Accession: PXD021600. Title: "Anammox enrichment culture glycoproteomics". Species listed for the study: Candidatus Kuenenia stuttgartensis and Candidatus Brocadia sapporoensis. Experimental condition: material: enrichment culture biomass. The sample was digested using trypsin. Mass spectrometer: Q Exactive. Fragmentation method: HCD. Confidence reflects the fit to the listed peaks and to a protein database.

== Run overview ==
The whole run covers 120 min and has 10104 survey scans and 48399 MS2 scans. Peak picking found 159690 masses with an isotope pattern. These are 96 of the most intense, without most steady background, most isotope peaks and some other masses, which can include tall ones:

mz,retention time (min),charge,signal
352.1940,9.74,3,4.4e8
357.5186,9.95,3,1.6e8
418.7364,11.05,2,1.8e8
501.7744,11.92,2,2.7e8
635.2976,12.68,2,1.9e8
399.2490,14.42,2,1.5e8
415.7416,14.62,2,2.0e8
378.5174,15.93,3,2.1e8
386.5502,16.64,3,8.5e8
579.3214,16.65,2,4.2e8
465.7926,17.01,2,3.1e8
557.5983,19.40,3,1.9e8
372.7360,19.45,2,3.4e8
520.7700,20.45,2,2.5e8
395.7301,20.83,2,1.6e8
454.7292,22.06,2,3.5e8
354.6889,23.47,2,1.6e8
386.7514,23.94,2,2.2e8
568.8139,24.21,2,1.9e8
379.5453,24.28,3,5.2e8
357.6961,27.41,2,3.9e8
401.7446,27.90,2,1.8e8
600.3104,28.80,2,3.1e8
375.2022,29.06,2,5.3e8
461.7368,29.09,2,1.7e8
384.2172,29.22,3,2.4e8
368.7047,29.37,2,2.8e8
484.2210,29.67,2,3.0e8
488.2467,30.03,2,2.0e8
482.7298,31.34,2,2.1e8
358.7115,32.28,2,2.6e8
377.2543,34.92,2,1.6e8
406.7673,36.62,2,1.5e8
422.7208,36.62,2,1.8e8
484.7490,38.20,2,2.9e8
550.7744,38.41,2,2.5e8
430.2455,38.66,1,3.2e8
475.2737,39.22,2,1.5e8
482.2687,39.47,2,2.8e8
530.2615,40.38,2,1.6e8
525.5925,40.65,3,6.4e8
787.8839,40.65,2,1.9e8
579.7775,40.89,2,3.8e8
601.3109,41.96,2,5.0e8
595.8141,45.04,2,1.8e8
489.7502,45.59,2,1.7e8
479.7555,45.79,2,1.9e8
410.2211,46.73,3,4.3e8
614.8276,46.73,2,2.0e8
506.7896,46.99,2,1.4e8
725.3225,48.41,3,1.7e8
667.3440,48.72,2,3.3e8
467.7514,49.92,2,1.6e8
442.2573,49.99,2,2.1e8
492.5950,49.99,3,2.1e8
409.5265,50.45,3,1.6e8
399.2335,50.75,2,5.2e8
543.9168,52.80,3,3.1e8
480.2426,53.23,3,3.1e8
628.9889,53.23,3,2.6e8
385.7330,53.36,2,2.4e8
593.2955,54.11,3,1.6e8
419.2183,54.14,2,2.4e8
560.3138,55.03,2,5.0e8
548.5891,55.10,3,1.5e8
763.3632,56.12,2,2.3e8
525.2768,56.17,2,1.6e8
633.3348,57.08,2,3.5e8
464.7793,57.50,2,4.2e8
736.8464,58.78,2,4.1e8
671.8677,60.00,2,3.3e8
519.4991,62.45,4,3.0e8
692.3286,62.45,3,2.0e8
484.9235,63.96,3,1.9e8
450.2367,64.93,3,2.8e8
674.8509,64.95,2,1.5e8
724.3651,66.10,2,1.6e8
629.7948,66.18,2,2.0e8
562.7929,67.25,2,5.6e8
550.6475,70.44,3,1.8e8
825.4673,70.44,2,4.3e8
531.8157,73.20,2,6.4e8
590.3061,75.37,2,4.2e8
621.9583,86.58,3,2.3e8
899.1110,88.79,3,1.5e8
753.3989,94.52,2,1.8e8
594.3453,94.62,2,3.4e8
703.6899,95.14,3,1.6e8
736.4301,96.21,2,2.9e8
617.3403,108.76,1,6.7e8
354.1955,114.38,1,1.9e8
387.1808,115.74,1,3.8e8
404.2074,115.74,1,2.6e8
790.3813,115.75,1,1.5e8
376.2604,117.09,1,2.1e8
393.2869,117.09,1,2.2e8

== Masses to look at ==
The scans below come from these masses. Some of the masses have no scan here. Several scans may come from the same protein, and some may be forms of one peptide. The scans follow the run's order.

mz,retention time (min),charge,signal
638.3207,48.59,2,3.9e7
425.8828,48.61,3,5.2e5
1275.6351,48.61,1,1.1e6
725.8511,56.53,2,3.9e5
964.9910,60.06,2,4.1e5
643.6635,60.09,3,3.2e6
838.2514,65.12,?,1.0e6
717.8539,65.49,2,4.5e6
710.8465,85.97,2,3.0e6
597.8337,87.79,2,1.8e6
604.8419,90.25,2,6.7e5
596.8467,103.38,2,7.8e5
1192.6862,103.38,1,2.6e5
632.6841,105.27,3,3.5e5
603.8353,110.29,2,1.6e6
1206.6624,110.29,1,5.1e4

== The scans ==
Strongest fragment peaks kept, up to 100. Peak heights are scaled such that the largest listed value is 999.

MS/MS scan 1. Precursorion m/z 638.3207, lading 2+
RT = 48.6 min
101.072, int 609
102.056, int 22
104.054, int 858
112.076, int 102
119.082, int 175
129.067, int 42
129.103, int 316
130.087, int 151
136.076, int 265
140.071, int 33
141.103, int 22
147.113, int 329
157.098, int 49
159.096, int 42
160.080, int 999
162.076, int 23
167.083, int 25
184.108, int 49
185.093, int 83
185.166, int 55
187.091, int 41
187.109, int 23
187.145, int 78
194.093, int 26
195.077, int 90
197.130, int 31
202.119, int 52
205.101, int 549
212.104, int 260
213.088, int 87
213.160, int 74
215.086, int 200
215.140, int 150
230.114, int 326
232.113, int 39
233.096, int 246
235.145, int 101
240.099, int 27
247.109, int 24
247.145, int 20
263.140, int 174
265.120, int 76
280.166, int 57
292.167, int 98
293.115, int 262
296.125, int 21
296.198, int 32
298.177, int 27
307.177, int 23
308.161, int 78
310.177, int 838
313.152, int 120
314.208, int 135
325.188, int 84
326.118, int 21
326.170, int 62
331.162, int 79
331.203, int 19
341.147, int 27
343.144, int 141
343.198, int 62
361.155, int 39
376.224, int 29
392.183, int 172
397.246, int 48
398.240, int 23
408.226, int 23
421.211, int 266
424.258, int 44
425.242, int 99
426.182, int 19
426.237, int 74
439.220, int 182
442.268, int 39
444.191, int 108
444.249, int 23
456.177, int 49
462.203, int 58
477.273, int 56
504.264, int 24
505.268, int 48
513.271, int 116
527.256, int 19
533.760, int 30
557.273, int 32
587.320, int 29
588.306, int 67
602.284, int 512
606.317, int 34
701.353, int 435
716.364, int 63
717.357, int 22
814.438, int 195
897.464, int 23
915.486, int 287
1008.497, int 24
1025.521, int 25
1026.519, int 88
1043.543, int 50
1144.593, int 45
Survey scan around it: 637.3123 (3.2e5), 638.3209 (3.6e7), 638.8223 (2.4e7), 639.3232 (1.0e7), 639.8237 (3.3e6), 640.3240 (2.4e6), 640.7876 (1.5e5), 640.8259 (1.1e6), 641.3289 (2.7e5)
What it could be:
1) MTQTIVYEYK, 99%
Annotation: 147.11 y1 +K, 310.18 y2 +Y, 439.22 y3 +E, 602.28 y4 +Y, 701.35 y5 +V, 814.44 y6 +I, 915.49 y7 +T, 1043.54 y8 +Q, 1144.59 y9 +T, 233.10 b2 +MT, 361.16 b3 +Q, 462.20 b4 +T, 129.10 y1-H2O, 130.09 y1-NH3, 292.17 y2-H2O, 421.21 y3-H2O, 1026.52 y8-NH3, 513.27 y8-H2O++, 215.09 b2-H2O, 343.14 b3-H2O, 444.19 b4-H2O, 557.27 b5-H2O, 205.10 a2, 185.17 internal IV-CO, 187.15 internal TI-CO, 197.13 internal TI-H2O, 202.12 internal TQ-CO, 212.10 internal TQ-H2O, 213.16 internal IV, 215.14 internal TI, 230.11 internal TQ, 235.15 internal VY-CO, 263.14 internal VY, 265.12 internal YE-CO, 293.12 internal YE, 296.20 internal TIV-H2O, 313.15 internal TQT-H2O, 314.21 internal TIV, 325.19 internal QTI-H2O, 331.16 internal TQT, 343.20 internal QTI, 376.22 internal IVY, 392.18 internal VYE, 442.27 internal QTIV, 444.25 internal TQTI, 456.18 internal YEY, 477.27 internal TIVY, 505.27 internal IVYE, 101.07 Imm-Q, 102.06 Imm-E, 104.05 Imm-M, 136.08 Imm-Y

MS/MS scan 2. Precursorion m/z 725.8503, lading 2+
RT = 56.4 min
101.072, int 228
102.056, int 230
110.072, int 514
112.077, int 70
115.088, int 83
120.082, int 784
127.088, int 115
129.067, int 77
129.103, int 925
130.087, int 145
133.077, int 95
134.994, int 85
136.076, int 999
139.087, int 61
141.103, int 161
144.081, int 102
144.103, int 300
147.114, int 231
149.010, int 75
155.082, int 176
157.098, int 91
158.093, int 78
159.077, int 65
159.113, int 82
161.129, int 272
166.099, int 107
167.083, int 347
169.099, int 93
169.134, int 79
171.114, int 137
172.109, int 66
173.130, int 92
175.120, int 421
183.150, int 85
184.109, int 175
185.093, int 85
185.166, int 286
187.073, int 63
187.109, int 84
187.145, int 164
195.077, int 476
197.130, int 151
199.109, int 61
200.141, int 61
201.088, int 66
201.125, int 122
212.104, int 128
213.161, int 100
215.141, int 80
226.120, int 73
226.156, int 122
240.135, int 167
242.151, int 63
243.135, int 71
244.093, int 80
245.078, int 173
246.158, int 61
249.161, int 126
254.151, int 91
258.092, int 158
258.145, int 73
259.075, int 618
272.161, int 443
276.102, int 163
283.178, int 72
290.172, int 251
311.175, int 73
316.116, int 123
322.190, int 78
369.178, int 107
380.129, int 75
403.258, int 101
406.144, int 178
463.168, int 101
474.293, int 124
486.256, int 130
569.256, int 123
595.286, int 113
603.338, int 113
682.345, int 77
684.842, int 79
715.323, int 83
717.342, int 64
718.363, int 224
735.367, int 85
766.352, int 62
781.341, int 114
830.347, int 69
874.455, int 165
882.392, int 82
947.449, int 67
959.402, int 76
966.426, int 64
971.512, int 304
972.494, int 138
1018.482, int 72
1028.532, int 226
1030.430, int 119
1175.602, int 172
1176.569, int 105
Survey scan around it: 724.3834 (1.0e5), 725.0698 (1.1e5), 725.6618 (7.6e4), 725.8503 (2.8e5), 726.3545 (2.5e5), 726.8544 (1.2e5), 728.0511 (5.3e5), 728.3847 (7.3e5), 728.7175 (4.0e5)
What it could be:
1) QM(ox)FGPGVDEAIE(me)K, 90%
Annotation: 147.11 y1 +K, 290.17 y2 +E(me), 403.26 y3 +I, 474.29 y4 +A, 603.34 y5 +E, 718.36 y6 +D, 874.46 y8 +GV, 971.51 y9 +P, 486.26 y9++, 1028.53 y10 +G, 1175.60 y11 +F, 276.10 b2 +QM(ox), 129.10 y1-H2O, 130.09 y1-NH3, 272.16 y2-H2O, 212.10 b2-CH4SO, 258.09 b2-H2O, 259.08 b2-NH3, 406.14 b3-NH3, 463.17 b4-NH3, 715.32 b7-H2O, 830.35 b8-H2O, 959.40 b9-H2O, 1030.43 b10-H2O, 101.07 a1, 717.34 prec-NH3++, 254.15 internal PGV, 311.18 internal GPGV, 316.12 internal DEA, 369.18 internal PGVD, 569.26 internal PGVDEA, 102.06 Imm-E, 120.08 Imm-F

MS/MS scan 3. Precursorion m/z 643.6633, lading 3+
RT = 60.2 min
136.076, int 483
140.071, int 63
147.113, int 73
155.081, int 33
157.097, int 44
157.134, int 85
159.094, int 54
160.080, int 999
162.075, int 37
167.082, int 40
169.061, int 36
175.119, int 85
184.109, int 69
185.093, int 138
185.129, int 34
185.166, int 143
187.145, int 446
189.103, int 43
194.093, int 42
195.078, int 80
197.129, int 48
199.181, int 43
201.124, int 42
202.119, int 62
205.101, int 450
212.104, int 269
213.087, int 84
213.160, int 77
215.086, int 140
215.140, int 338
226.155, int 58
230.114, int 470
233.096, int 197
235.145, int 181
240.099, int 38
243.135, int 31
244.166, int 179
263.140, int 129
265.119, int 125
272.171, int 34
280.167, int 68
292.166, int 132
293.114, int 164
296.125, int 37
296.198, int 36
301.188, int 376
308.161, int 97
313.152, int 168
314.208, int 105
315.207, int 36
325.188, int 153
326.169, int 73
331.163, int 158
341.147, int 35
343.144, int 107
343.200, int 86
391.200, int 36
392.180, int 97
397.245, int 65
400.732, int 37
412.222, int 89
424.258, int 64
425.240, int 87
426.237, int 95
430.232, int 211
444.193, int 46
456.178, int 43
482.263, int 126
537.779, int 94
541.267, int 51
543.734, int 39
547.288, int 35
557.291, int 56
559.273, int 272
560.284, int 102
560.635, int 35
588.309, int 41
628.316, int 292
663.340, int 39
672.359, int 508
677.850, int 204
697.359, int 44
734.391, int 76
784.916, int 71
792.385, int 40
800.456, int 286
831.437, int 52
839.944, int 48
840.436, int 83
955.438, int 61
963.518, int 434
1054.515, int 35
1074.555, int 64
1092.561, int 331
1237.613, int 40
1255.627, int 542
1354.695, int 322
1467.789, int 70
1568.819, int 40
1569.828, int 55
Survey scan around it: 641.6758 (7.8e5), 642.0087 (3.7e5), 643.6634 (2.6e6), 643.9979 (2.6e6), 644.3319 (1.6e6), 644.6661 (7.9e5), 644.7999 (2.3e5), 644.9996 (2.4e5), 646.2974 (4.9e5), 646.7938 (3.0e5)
Compared with scan 1, the neutral mass is about 653.34 Da heavier. The peaks in common include scan 1's b2 and y1. Shifted by that mass: that scan's y2 to 963.52 (y8 here), y3 to 1092.56 (y9 here), y4 to 1255.63 (y10 here), y5 to 1354.70 (y11 here), y6 to 1467.79 (y12 here).
What it could be:
1) MTQTIVYEYKIEEGPK, 99%
Annotation: 147.11 y1 +K, 244.17 y2 +P, 301.19 y3 +G, 430.23 y4 +E, 559.27 y5 +E, 672.36 y6 +I, 800.46 y7 +K, 400.73 y7++, 963.52 y8 +Y, 482.26 y8++, 1092.56 y9 +E, 1255.63 y10 +Y, 628.32 y10++, 1354.70 y11 +V, 677.85 y11++, 1467.79 y12 +I, 734.39 y12++, 1568.82 y13 +T, 784.92 y13++, 233.10 b2 +MT, 226.16 y2-H2O, 412.22 y4-H2O, 541.27 y5-H2O, 1074.56 y9-H2O, 537.78 y9-H2O++, 1237.61 y10-H2O, 839.94 y14-H2O++, 840.44 y14-NH3++, 215.09 b2-H2O, 343.14 b3-H2O, 444.19 b4-H2O, 205.10 a2, 155.08 internal GP, 185.17 internal IV-CO, 187.15 internal TI-CO, 197.13 internal TI-H2O, 202.12 internal TQ-CO, 212.10 internal TQ-H2O, 213.16 internal IV, 215.14 internal TI, 230.11 internal TQ, 235.15 internal VY-CO, 243.14 internal IE, 263.14 internal VY, 265.12 internal YE-CO, 292.17 internal YK, 293.11 internal YE, 296.20 internal TIV-H2O, 313.15 internal TQT-H2O, 314.21 internal TIV, 325.19 internal QTI-H2O, 331.16 internal TQT, 343.20 internal QTI, 392.18 internal VYE, 456.18 internal YEY, 136.08 Imm-Y, 1569.83 y13 isotope

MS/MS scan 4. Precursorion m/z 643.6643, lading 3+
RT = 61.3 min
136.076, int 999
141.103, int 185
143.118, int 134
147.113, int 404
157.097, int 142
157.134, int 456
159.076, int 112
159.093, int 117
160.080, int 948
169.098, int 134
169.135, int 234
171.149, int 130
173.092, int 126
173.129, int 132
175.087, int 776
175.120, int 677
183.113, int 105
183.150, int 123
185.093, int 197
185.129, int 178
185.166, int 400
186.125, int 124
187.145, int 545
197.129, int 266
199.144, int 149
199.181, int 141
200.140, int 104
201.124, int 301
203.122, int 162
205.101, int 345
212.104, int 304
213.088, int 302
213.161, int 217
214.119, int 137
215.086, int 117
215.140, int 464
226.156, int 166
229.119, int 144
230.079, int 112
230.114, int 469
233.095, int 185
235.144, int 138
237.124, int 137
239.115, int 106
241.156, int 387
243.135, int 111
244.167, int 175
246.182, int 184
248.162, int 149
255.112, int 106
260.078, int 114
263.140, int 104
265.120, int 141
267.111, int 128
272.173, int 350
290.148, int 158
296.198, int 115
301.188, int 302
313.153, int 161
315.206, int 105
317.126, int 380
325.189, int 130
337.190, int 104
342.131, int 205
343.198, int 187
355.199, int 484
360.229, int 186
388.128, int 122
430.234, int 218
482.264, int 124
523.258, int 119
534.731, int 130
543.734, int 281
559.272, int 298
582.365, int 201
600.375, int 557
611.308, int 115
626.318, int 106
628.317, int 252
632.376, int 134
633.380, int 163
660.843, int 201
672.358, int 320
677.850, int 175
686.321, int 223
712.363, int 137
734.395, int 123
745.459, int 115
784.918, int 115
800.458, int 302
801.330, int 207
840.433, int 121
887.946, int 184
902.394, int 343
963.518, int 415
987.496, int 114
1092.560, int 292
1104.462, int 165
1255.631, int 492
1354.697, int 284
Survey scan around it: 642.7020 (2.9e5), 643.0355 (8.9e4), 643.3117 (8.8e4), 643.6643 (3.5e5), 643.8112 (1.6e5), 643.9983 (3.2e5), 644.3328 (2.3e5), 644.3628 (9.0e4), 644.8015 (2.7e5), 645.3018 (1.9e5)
Same precursor as scan 3. Recurring here: that scan's y8++, y9, y10, y10++, y11, y11++, y12++ and y13++.
What it could be:
1) MTQTIVYEYKIEEGPK, 99%
Annotation: 147.11 y1 +K, 244.17 y2 +P, 301.19 y3 +G, 430.23 y4 +E, 559.27 y5 +E, 672.36 y6 +I, 800.46 y7 +K, 963.52 y8 +Y, 482.26 y8++, 1092.56 y9 +E, 1255.63 y10 +Y, 628.32 y10++, 1354.70 y11 +V, 677.85 y11++, 734.40 y12++ +I, 784.92 y13++ +T, 233.10 b2 +MT, 226.16 y2-H2O, 840.43 y14-NH3++, 215.09 b2-H2O, 205.10 a2, 325.19 internal QTI-H2O, 343.20 internal QTI, 136.08 Imm-Y

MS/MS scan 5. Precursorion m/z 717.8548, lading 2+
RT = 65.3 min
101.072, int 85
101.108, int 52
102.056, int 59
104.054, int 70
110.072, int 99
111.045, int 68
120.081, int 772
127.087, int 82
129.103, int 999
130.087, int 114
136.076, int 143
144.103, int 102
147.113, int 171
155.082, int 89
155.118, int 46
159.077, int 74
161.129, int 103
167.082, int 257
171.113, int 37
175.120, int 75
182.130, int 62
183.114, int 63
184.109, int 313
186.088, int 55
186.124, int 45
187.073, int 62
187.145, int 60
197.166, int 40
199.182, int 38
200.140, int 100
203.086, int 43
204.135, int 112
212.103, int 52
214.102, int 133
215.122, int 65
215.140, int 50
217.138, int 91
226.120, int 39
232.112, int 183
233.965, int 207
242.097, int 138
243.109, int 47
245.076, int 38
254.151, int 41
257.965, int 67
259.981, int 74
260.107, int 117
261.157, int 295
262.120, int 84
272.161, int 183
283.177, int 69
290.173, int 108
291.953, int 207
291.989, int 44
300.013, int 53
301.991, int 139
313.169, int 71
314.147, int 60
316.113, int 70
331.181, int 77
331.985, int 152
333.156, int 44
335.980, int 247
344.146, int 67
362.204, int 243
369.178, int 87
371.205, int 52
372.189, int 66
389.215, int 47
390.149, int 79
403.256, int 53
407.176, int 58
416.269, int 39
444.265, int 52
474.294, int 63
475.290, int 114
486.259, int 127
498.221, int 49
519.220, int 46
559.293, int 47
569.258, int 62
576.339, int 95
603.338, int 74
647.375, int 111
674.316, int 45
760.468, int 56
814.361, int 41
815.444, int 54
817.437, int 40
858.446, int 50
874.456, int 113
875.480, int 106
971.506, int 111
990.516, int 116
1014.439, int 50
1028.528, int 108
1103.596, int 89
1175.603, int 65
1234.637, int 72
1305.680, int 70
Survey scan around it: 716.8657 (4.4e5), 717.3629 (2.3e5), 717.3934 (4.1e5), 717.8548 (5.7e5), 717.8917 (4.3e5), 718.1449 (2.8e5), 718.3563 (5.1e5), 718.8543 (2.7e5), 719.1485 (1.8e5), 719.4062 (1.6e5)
Relative to scan 2, this peptide measures about 15.99 Da lighter. Shared peaks include that scan's y3, y4, y5, y8, y9, y9++, y10 and y11. Moved by the same mass: that scan's b2 to 260.11.
What it could be:
1) QMFGPGVDEAIE(me)K, 90%
Annotation: 147.11 y1 +K, 290.17 y2 +E(me), 403.26 y3 +I, 474.29 y4 +A, 603.34 y5 +E, 817.44 y7 +VD, 874.46 y8 +G, 971.51 y9 +P, 486.26 y9++, 1028.53 y10 +G, 1175.60 y11 +F, 260.11 b2 +QM, 407.18 b3 +F, 129.10 y1-H2O, 130.09 y1-NH3, 272.16 y2-H2O, 242.10 b2-H2O, 390.15 b3-NH3, 814.36 b8-H2O, 1014.44 b10-H2O, 101.07 a1, 232.11 a2, 212.10 internal GPG, 254.15 internal PGV, 316.11 internal DEA, 344.15 internal VDE, 369.18 internal PGVD, 498.22 internal PGVDE, 569.26 internal PGVDEA, 101.11 Imm-K, 102.06 Imm-E, 104.05 Imm-M, 120.08 Imm-F

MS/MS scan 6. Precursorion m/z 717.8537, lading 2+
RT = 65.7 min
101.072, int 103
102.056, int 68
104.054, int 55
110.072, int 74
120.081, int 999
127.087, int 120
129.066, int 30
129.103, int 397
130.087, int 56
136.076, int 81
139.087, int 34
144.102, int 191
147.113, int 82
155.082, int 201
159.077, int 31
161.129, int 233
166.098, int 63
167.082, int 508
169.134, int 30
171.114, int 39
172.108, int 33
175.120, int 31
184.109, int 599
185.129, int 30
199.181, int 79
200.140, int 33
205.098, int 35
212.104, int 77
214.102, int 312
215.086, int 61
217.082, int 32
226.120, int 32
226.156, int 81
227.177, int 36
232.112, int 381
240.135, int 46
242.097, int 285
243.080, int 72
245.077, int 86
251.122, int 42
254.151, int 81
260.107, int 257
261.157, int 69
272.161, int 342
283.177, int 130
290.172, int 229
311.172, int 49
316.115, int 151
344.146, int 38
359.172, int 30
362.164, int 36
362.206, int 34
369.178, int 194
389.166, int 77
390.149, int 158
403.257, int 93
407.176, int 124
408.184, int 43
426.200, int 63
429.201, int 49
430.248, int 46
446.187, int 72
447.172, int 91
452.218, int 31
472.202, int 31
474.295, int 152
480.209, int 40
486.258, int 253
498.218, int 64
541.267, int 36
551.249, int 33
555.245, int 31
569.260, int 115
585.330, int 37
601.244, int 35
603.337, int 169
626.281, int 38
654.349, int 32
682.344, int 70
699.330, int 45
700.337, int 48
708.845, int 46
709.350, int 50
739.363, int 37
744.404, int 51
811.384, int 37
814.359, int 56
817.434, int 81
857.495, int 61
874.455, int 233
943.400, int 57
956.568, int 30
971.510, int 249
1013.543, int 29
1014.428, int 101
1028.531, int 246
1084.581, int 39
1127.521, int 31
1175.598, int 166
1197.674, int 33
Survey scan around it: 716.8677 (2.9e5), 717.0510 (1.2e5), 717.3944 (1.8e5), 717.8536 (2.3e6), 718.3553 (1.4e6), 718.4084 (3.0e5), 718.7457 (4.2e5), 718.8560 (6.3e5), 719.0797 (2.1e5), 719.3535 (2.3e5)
The same precursor as scan 5 and at about the same time. The peaks in common include that scan's y4, y5, y7, y8, y9, y9++, y10 and y11.
What it could be:
1) QMFGPGVDEAIE(me)K, 90%
Annotation: 147.11 y1 +K, 290.17 y2 +E(me), 403.26 y3 +I, 474.30 y4 +A, 603.34 y5 +E, 817.43 y7 +VD, 874.46 y8 +G, 971.51 y9 +P, 486.26 y9++, 1028.53 y10 +G, 1175.60 y11 +F, 260.11 b2 +QM, 407.18 b3 +F, 129.10 y1-H2O, 130.09 y1-NH3, 272.16 y2-H2O, 585.33 y5-H2O, 242.10 b2-H2O, 243.08 b2-NH3, 389.17 b3-H2O, 390.15 b3-NH3, 446.19 b4-H2O, 447.17 b4-NH3, 601.24 b6-NH3, 699.33 b7-H2O, 814.36 b8-H2O, 943.40 b9-H2O, 1127.52 b11-H2O, 101.07 a1, 232.11 a2, 708.85 prec-H2O++, 127.09 internal GP-CO, 155.08 internal GP, 185.13 internal AI, 205.10 internal FG, 212.10 internal GPG, 217.08 internal DE-CO, 245.08 internal DE, 254.15 internal PGV, 311.17 internal GPGV, 316.12 internal DEA, 344.15 internal VDE, 359.17 internal FGPG, 369.18 internal PGVD, 429.20 internal DEAI, 498.22 internal PGVDE, 569.26 internal PGVDEA, 102.06 Imm-E, 104.05 Imm-M, 120.08 Imm-F, 709.35 prec-H2O++ isotope

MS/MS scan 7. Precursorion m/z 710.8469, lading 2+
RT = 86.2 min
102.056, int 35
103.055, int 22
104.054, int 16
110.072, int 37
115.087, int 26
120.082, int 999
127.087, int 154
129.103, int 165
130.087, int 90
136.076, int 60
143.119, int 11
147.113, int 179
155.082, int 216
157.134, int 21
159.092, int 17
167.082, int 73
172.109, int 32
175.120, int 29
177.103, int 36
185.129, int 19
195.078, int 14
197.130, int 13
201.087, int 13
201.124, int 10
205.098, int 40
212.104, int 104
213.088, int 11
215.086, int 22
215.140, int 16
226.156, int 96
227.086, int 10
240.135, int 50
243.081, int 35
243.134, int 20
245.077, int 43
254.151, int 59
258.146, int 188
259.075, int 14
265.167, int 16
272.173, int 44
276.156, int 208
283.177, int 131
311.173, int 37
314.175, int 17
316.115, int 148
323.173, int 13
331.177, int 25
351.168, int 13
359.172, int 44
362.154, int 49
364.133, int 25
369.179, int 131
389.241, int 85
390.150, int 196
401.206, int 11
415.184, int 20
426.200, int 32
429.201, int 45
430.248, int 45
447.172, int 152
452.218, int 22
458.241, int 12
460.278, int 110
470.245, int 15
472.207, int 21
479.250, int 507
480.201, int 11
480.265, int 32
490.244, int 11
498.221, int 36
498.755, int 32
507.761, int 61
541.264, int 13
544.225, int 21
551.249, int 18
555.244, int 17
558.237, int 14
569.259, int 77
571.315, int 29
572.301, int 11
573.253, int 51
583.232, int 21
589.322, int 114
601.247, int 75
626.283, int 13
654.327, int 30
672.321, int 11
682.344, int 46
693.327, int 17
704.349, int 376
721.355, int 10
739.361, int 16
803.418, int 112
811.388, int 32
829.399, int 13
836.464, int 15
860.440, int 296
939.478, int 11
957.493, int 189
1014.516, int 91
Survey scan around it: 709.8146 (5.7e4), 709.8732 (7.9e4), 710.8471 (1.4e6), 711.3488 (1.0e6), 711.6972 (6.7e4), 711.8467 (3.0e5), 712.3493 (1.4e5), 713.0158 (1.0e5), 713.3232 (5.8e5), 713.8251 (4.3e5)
Relative to scan 6, the neutral mass is about 14.01 Da lighter. The peaks in common include that scan's y1. Shifted by that mass: scan 6's y2 to 276.16, y3 to 389.24, y4 to 460.28, y5 to 589.32, y7 to 803.42.
What it could be:
1) QMFGPGVDEAIEK, 99%
Annotation: 147.11 y1 +K, 276.16 y2 +E, 389.24 y3 +I, 460.28 y4 +A, 589.32 y5 +E, 704.35 y6 +D, 803.42 y7 +V, 860.44 y8 +G, 957.49 y9 +P, 479.25 y9++, 1014.52 y10 +G, 507.76 y10++, 129.10 y1-H2O, 130.09 y1-NH3, 258.15 y2-H2O, 571.32 y5-H2O, 939.48 y9-H2O, 470.25 y9-H2O++, 498.76 y10-H2O++, 243.08 b2-NH3, 390.15 b3-NH3, 447.17 b4-NH3, 544.23 b5-NH3, 601.25 b6-NH3, 127.09 internal GP-CO, 155.08 internal GP, 157.13 internal AI-CO, 177.10 internal FG-CO, 185.13 internal AI, 201.09 internal EA, 205.10 internal FG, 212.10 internal GPG, 215.14 internal IE-CO, 243.13 internal IE, 245.08 internal DE, 254.15 internal PGV, 311.17 internal GPGV, 316.12 internal DEA, 359.17 internal FGPG, 369.18 internal PGVD, 415.18 internal VDEA, 429.20 internal DEAI, 498.22 internal PGVDE, 569.26 internal PGVDEA, 102.06 Imm-E, 104.05 Imm-M, 120.08 Imm-F

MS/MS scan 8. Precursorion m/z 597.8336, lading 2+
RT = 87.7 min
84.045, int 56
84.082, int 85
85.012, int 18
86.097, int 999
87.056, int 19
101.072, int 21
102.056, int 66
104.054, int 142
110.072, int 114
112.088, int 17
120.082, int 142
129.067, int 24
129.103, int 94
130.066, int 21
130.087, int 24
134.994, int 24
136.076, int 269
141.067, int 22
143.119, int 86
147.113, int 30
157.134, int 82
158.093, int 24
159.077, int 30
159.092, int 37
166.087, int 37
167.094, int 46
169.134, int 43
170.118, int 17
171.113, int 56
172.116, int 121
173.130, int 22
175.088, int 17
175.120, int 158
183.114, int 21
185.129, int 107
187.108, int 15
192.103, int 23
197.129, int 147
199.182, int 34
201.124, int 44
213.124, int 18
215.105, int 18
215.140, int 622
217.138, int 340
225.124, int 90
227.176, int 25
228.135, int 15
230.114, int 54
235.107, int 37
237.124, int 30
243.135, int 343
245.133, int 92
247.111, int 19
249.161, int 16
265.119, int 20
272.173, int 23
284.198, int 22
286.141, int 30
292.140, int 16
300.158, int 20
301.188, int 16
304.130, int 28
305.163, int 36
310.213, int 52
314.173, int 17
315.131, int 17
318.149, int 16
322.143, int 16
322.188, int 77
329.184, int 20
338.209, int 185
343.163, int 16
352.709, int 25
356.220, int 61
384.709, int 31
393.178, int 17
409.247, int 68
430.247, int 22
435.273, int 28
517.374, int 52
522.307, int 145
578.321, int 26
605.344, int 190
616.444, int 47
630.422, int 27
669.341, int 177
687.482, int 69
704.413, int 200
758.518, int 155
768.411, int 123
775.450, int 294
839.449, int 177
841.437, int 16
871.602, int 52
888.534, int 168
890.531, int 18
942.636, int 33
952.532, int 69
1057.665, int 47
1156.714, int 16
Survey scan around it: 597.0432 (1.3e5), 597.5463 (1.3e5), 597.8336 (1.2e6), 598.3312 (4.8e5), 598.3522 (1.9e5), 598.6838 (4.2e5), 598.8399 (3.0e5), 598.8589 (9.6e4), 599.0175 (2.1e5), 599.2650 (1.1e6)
What it could be:
1) ELLAVM(ox)SLFR, 99%
Annotation: 175.12 y1 +R, 322.19 y2 +F, 435.27 y3 +L, 522.31 y4 +S, 669.34 y5 +M(ox), 768.41 y6 +V, 384.71 y6++, 839.45 y7 +A, 952.53 y8 +L, 243.14 b2 +EL, 356.22 b3 +L, 158.09 y1-NH3, 305.16 y2-NH3, 605.34 y5-CH4SO, 704.41 y6-CH4SO, 352.71 y6-CH4SO++, 775.45 y7-CH4SO, 888.53 y8-CH4SO, 225.12 b2-H2O, 338.21 b3-H2O, 409.25 b4-H2O, 102.06 a1, 215.14 a2, 143.12 internal AV-CO, 157.13 internal LA-CO, 171.11 internal AV, 173.13 internal SL-CO, 183.11 internal SL-H2O, 185.13 internal LA, 199.18 internal LL-CO, 201.12 internal SL, 227.18 internal LL, 247.11 internal VM(ox), 284.20 internal LAV, 318.15 internal AVM(ox), 84.05 Imm-E-H2O, 86.10 Imm-L/I, 104.05 Imm-M, 112.09 Imm-R-NH3, 120.08 Imm-F

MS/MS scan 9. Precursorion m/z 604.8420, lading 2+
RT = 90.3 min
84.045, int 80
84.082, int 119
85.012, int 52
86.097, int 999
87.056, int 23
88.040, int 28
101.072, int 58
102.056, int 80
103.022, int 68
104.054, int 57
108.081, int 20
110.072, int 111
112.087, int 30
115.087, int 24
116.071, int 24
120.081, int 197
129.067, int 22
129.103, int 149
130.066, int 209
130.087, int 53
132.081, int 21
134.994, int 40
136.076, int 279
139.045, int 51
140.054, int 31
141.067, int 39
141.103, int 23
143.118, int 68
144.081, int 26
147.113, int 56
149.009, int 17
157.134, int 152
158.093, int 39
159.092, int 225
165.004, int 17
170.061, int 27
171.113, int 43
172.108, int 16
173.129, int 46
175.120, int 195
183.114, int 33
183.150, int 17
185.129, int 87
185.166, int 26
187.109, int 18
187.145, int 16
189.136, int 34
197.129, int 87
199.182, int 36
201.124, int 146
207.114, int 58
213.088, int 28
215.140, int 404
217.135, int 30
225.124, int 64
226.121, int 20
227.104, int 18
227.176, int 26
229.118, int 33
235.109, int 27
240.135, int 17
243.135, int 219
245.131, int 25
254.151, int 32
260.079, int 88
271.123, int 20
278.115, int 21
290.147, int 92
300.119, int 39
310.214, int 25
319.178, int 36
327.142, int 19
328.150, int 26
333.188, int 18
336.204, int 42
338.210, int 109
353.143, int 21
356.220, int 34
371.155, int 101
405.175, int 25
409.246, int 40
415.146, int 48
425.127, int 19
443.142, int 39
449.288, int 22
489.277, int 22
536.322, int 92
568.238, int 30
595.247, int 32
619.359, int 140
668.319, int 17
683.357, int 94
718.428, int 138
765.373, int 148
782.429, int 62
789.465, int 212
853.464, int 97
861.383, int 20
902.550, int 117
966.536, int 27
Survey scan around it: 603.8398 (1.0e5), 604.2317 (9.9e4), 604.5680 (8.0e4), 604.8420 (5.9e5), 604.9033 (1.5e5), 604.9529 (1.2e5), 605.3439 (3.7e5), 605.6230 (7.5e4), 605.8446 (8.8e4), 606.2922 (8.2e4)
Against scan 8, the neutral mass is about 14.02 Da heavier. Recurring here: that scan's b2 and b3. Shifted by that mass: that scan's y1 to 189.14, y2 to 336.20, y3 to 449.29, y4 to 536.32, y5 to 683.36.
What it could be:
1) ELLAVM(ox)SLFR(me), 75%
Annotation: 189.14 y1 +R(me), 336.20 y2 +F, 449.29 y3 +L, 536.32 y4 +S, 683.36 y5 +M(ox), 782.43 y6 +V, 853.46 y7 +A, 966.54 y8 +L, 243.14 b2 +EL, 356.22 b3 +L, 172.11 y1-NH3, 319.18 y2-NH3, 619.36 y5-CH4SO, 718.43 y6-CH4SO, 789.47 y7-CH4SO, 902.55 y8-CH4SO, 225.12 b2-H2O, 338.21 b3-H2O, 409.25 b4-H2O, 102.06 a1, 215.14 a2, 84.05 Imm-E-H2O, 86.10 Imm-L/I, 104.05 Imm-M, 120.08 Imm-F

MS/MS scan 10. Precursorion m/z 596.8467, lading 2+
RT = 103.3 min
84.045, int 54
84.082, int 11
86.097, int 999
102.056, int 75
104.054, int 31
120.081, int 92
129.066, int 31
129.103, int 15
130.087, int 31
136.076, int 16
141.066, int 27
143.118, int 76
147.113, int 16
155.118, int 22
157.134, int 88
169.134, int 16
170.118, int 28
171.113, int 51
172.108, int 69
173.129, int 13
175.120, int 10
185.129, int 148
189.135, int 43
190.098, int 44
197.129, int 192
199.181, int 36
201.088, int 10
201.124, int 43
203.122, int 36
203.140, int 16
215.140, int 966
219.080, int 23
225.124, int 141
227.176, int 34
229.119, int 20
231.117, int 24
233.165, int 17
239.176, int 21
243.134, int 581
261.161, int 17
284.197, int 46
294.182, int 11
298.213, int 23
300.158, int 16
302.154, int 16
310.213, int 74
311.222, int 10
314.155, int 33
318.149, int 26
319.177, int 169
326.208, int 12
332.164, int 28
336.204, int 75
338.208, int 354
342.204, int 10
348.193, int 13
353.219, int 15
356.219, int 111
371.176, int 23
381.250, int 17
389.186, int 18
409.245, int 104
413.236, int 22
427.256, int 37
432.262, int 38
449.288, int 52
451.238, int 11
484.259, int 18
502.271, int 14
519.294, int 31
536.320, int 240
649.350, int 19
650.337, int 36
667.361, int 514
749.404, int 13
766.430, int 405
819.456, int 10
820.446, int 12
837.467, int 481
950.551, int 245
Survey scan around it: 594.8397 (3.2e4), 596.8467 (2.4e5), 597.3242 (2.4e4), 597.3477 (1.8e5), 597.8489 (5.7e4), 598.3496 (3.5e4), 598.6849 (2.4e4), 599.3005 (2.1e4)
Relative to scan 8, this peptide measures about 1.97 Da lighter. The peaks in common include scan 8's b2 and b3. Moved by the same mass: scan 8's y5 to 667.36, y6 to 766.43, y7 to 837.47, y8 to 950.55.
What it could be:
1) ELLAVMSLFR(me), 90%
Annotation: 189.14 y1 +R(me), 336.20 y2 +F, 449.29 y3 +L, 536.32 y4 +S, 667.36 y5 +M, 766.43 y6 +V, 837.47 y7 +A, 950.55 y8 +L, 243.13 b2 +EL, 356.22 b3 +L, 427.26 b4 +A, 172.11 y1-NH3, 319.18 y2-NH3, 432.26 y3-NH3, 519.29 y4-NH3, 649.35 y5-H2O, 650.34 y5-NH3, 749.40 y6-NH3, 819.46 y7-H2O, 820.45 y7-NH3, 225.12 b2-H2O, 338.21 b3-H2O, 409.25 b4-H2O, 102.06 a1, 215.14 a2, 143.12 internal AV-CO, 157.13 internal LA-CO, 171.11 internal AV, 173.13 internal SL-CO, 185.13 internal LA, 199.18 internal LL-CO, 201.12 internal SL, 203.12 internal VM-CO, 219.08 internal MS, 227.18 internal LL, 231.12 internal VM, 233.17 internal LF-CO, 261.16 internal LF, 284.20 internal LAV, 298.21 internal LLA, 302.15 internal AVM, 314.16 internal MSL-H2O, 318.15 internal VMS, 332.16 internal MSL, 348.19 internal SLF, 389.19 internal AVMS, 84.05 Imm-E-H2O, 86.10 Imm-L/I, 104.05 Imm-M, 120.08 Imm-F

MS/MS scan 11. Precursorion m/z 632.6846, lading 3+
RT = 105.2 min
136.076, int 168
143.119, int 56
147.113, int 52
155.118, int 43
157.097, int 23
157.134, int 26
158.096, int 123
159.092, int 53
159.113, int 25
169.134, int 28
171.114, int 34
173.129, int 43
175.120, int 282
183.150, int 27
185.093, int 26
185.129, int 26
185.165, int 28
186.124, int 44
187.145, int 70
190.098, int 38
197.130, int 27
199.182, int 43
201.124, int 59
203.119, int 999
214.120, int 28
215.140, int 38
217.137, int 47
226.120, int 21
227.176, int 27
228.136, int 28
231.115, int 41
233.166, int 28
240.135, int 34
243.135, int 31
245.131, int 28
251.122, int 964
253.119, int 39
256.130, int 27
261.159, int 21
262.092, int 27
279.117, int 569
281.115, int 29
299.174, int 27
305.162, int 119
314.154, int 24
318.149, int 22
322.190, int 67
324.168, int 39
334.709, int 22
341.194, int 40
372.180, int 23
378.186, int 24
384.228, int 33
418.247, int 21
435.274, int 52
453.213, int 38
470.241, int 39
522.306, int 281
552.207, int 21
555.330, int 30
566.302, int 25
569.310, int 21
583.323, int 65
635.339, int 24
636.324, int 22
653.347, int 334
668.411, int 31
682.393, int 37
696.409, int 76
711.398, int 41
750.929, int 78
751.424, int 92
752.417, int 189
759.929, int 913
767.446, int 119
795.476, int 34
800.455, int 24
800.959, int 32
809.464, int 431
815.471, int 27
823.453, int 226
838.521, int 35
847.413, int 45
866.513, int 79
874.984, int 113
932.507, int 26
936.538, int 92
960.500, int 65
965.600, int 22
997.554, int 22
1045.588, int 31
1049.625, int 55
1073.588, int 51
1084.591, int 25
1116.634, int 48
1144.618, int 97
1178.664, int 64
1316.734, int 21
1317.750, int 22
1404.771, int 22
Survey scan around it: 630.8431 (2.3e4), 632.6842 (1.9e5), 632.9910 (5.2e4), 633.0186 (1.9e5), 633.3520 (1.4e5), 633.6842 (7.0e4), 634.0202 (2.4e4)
Against scan 8, this peptide measures about 701.38 Da heavier. The peaks in common include that scan's y1, y2, y3 and y4.
What it could be:
1) FMVPSRELLAVMSLFR, 99%
Annotation: 175.12 y1 +R, 322.19 y2 +F, 435.27 y3 +L, 522.31 y4 +S, 653.35 y5 +M, 752.42 y6 +V, 823.45 y7 +A, 936.54 y8 +L, 1049.63 y9 +L, 1178.66 y10 +E, 711.40 y12++ +SR, 759.93 y13++ +P, 809.46 y14++ +V, 874.98 y15++ +M, 279.12 b2 +FM, 378.19 b3 +V, 847.41 b7, 960.50 b8 +L, 1073.59 b9 +L, 1144.62 b10 +A, 305.16 y2-NH3, 418.25 y3-NH3, 635.34 y5-H2O, 636.32 y5-NH3, 1317.75 y11-NH3, 1404.77 y12-NH3, 750.93 y13-H2O++, 751.42 y13-NH3++, 800.46 y14-H2O++, 251.12 a2, 932.51 a8, 1045.59 a9, 1116.63 a10, 143.12 internal AV-CO, 157.10 internal PS-CO, 157.13 internal LA-CO, 169.13 internal VP-CO, 171.11 internal AV, 173.13 internal SL-CO, 185.09 internal PS, 185.13 internal LA, 197.13 internal VP, 199.18 internal LL-CO, 201.12 internal SL, 215.14 internal EL-CO, 227.18 internal LL, 231.12 internal MV, 233.17 internal LF-CO, 243.14 internal EL, 261.16 internal LF, 318.15 internal VMS, 341.19 internal PSR, 470.24 internal PSRE, 583.32 internal PSREL, 696.41 internal PSRELL, 800.96 y14-H2O++ isotope

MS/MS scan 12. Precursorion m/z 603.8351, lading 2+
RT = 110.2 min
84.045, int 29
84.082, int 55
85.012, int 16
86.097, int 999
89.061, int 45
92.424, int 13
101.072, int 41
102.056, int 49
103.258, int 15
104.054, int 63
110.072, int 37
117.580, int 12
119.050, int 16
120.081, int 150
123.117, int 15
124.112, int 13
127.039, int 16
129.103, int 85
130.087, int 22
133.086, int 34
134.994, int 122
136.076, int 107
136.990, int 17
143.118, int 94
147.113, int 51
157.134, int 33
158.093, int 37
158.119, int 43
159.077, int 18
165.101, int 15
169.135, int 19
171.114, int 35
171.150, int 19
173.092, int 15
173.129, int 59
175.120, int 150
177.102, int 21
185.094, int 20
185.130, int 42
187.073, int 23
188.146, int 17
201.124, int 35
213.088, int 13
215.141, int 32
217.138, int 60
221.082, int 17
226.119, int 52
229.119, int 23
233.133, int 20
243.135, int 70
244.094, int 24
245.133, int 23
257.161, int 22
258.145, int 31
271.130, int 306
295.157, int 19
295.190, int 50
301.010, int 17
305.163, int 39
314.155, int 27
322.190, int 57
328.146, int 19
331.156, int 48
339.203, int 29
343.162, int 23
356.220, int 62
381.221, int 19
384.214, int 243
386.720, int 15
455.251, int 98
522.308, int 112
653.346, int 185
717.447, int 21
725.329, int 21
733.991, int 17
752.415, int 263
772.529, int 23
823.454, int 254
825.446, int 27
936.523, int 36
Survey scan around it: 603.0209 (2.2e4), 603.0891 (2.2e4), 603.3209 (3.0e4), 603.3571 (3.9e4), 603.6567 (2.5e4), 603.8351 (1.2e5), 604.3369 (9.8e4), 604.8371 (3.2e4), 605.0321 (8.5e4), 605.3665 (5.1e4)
Relative to scan 8, the neutral mass is about 12.00 Da heavier. The peaks in common include that scan's y1, y2 and y4.
What it could be:
1) (fo)-ELLAVMSLFR, 90%
Annotation: 175.12 y1 +R, 322.19 y2 +F, 522.31 y4 +SL, 653.35 y5 +M, 752.42 y6 +V, 823.45 y7 +A, 271.13 b2 +(fo)-EL, 384.21 b3 +L, 455.25 b4 +A, 158.09 y1-NH3, 305.16 y2-NH3, 243.14 a2, 356.22 a3, 143.12 internal AV-CO, 157.13 internal LA-CO, 171.11 internal AV, 173.13 internal SL-CO, 185.13 internal LA, 201.12 internal SL, 84.05 Imm-E-H2O, 86.10 Imm-L/I, 102.06 Imm-E, 104.05 Imm-M, 120.08 Imm-F

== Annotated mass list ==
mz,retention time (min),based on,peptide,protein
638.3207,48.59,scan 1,MTQTIVYEYK,narH
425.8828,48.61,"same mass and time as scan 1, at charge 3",MTQTIVYEYK,narH
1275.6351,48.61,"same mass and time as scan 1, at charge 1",MTQTIVYEYK,narH
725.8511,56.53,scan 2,QM(ox)FGPGVDEAIE(me)K,narH
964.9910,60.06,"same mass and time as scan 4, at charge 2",MTQTIVYEYKIEEGPK,narH
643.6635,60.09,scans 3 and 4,MTQTIVYEYKIEEGPK,narH
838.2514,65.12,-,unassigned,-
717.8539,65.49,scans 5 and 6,QMFGPGVDEAIE(me)K,narH
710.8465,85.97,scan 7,QMFGPGVDEAIEK,narH
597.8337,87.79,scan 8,ELLAVM(ox)SLFR,narH
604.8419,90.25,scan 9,ELLAVM(ox)SLFR(me) (uncertain),"narH, if the peptide is right"
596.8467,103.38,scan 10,ELLAVMSLFR(me),narH
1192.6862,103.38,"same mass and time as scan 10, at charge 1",ELLAVMSLFR(me),narH
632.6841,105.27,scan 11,FMVPSRELLAVMSLFR,narH
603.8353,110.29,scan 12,(fo)-ELLAVMSLFR,narH
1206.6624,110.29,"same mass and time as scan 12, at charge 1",(fo)-ELLAVMSLFR,narH

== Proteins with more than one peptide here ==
- Scans 1, 2, 3, 4, 5, 6, 7, 8, 10, 11 and 12: 5 peptides of Nitrite oxidoreductase subunit B (narH, Q1PZD5, Kuenenia stuttgartiensis). These scans cover residues 318-362 of its 410 residues. Scan 9 may belong here too.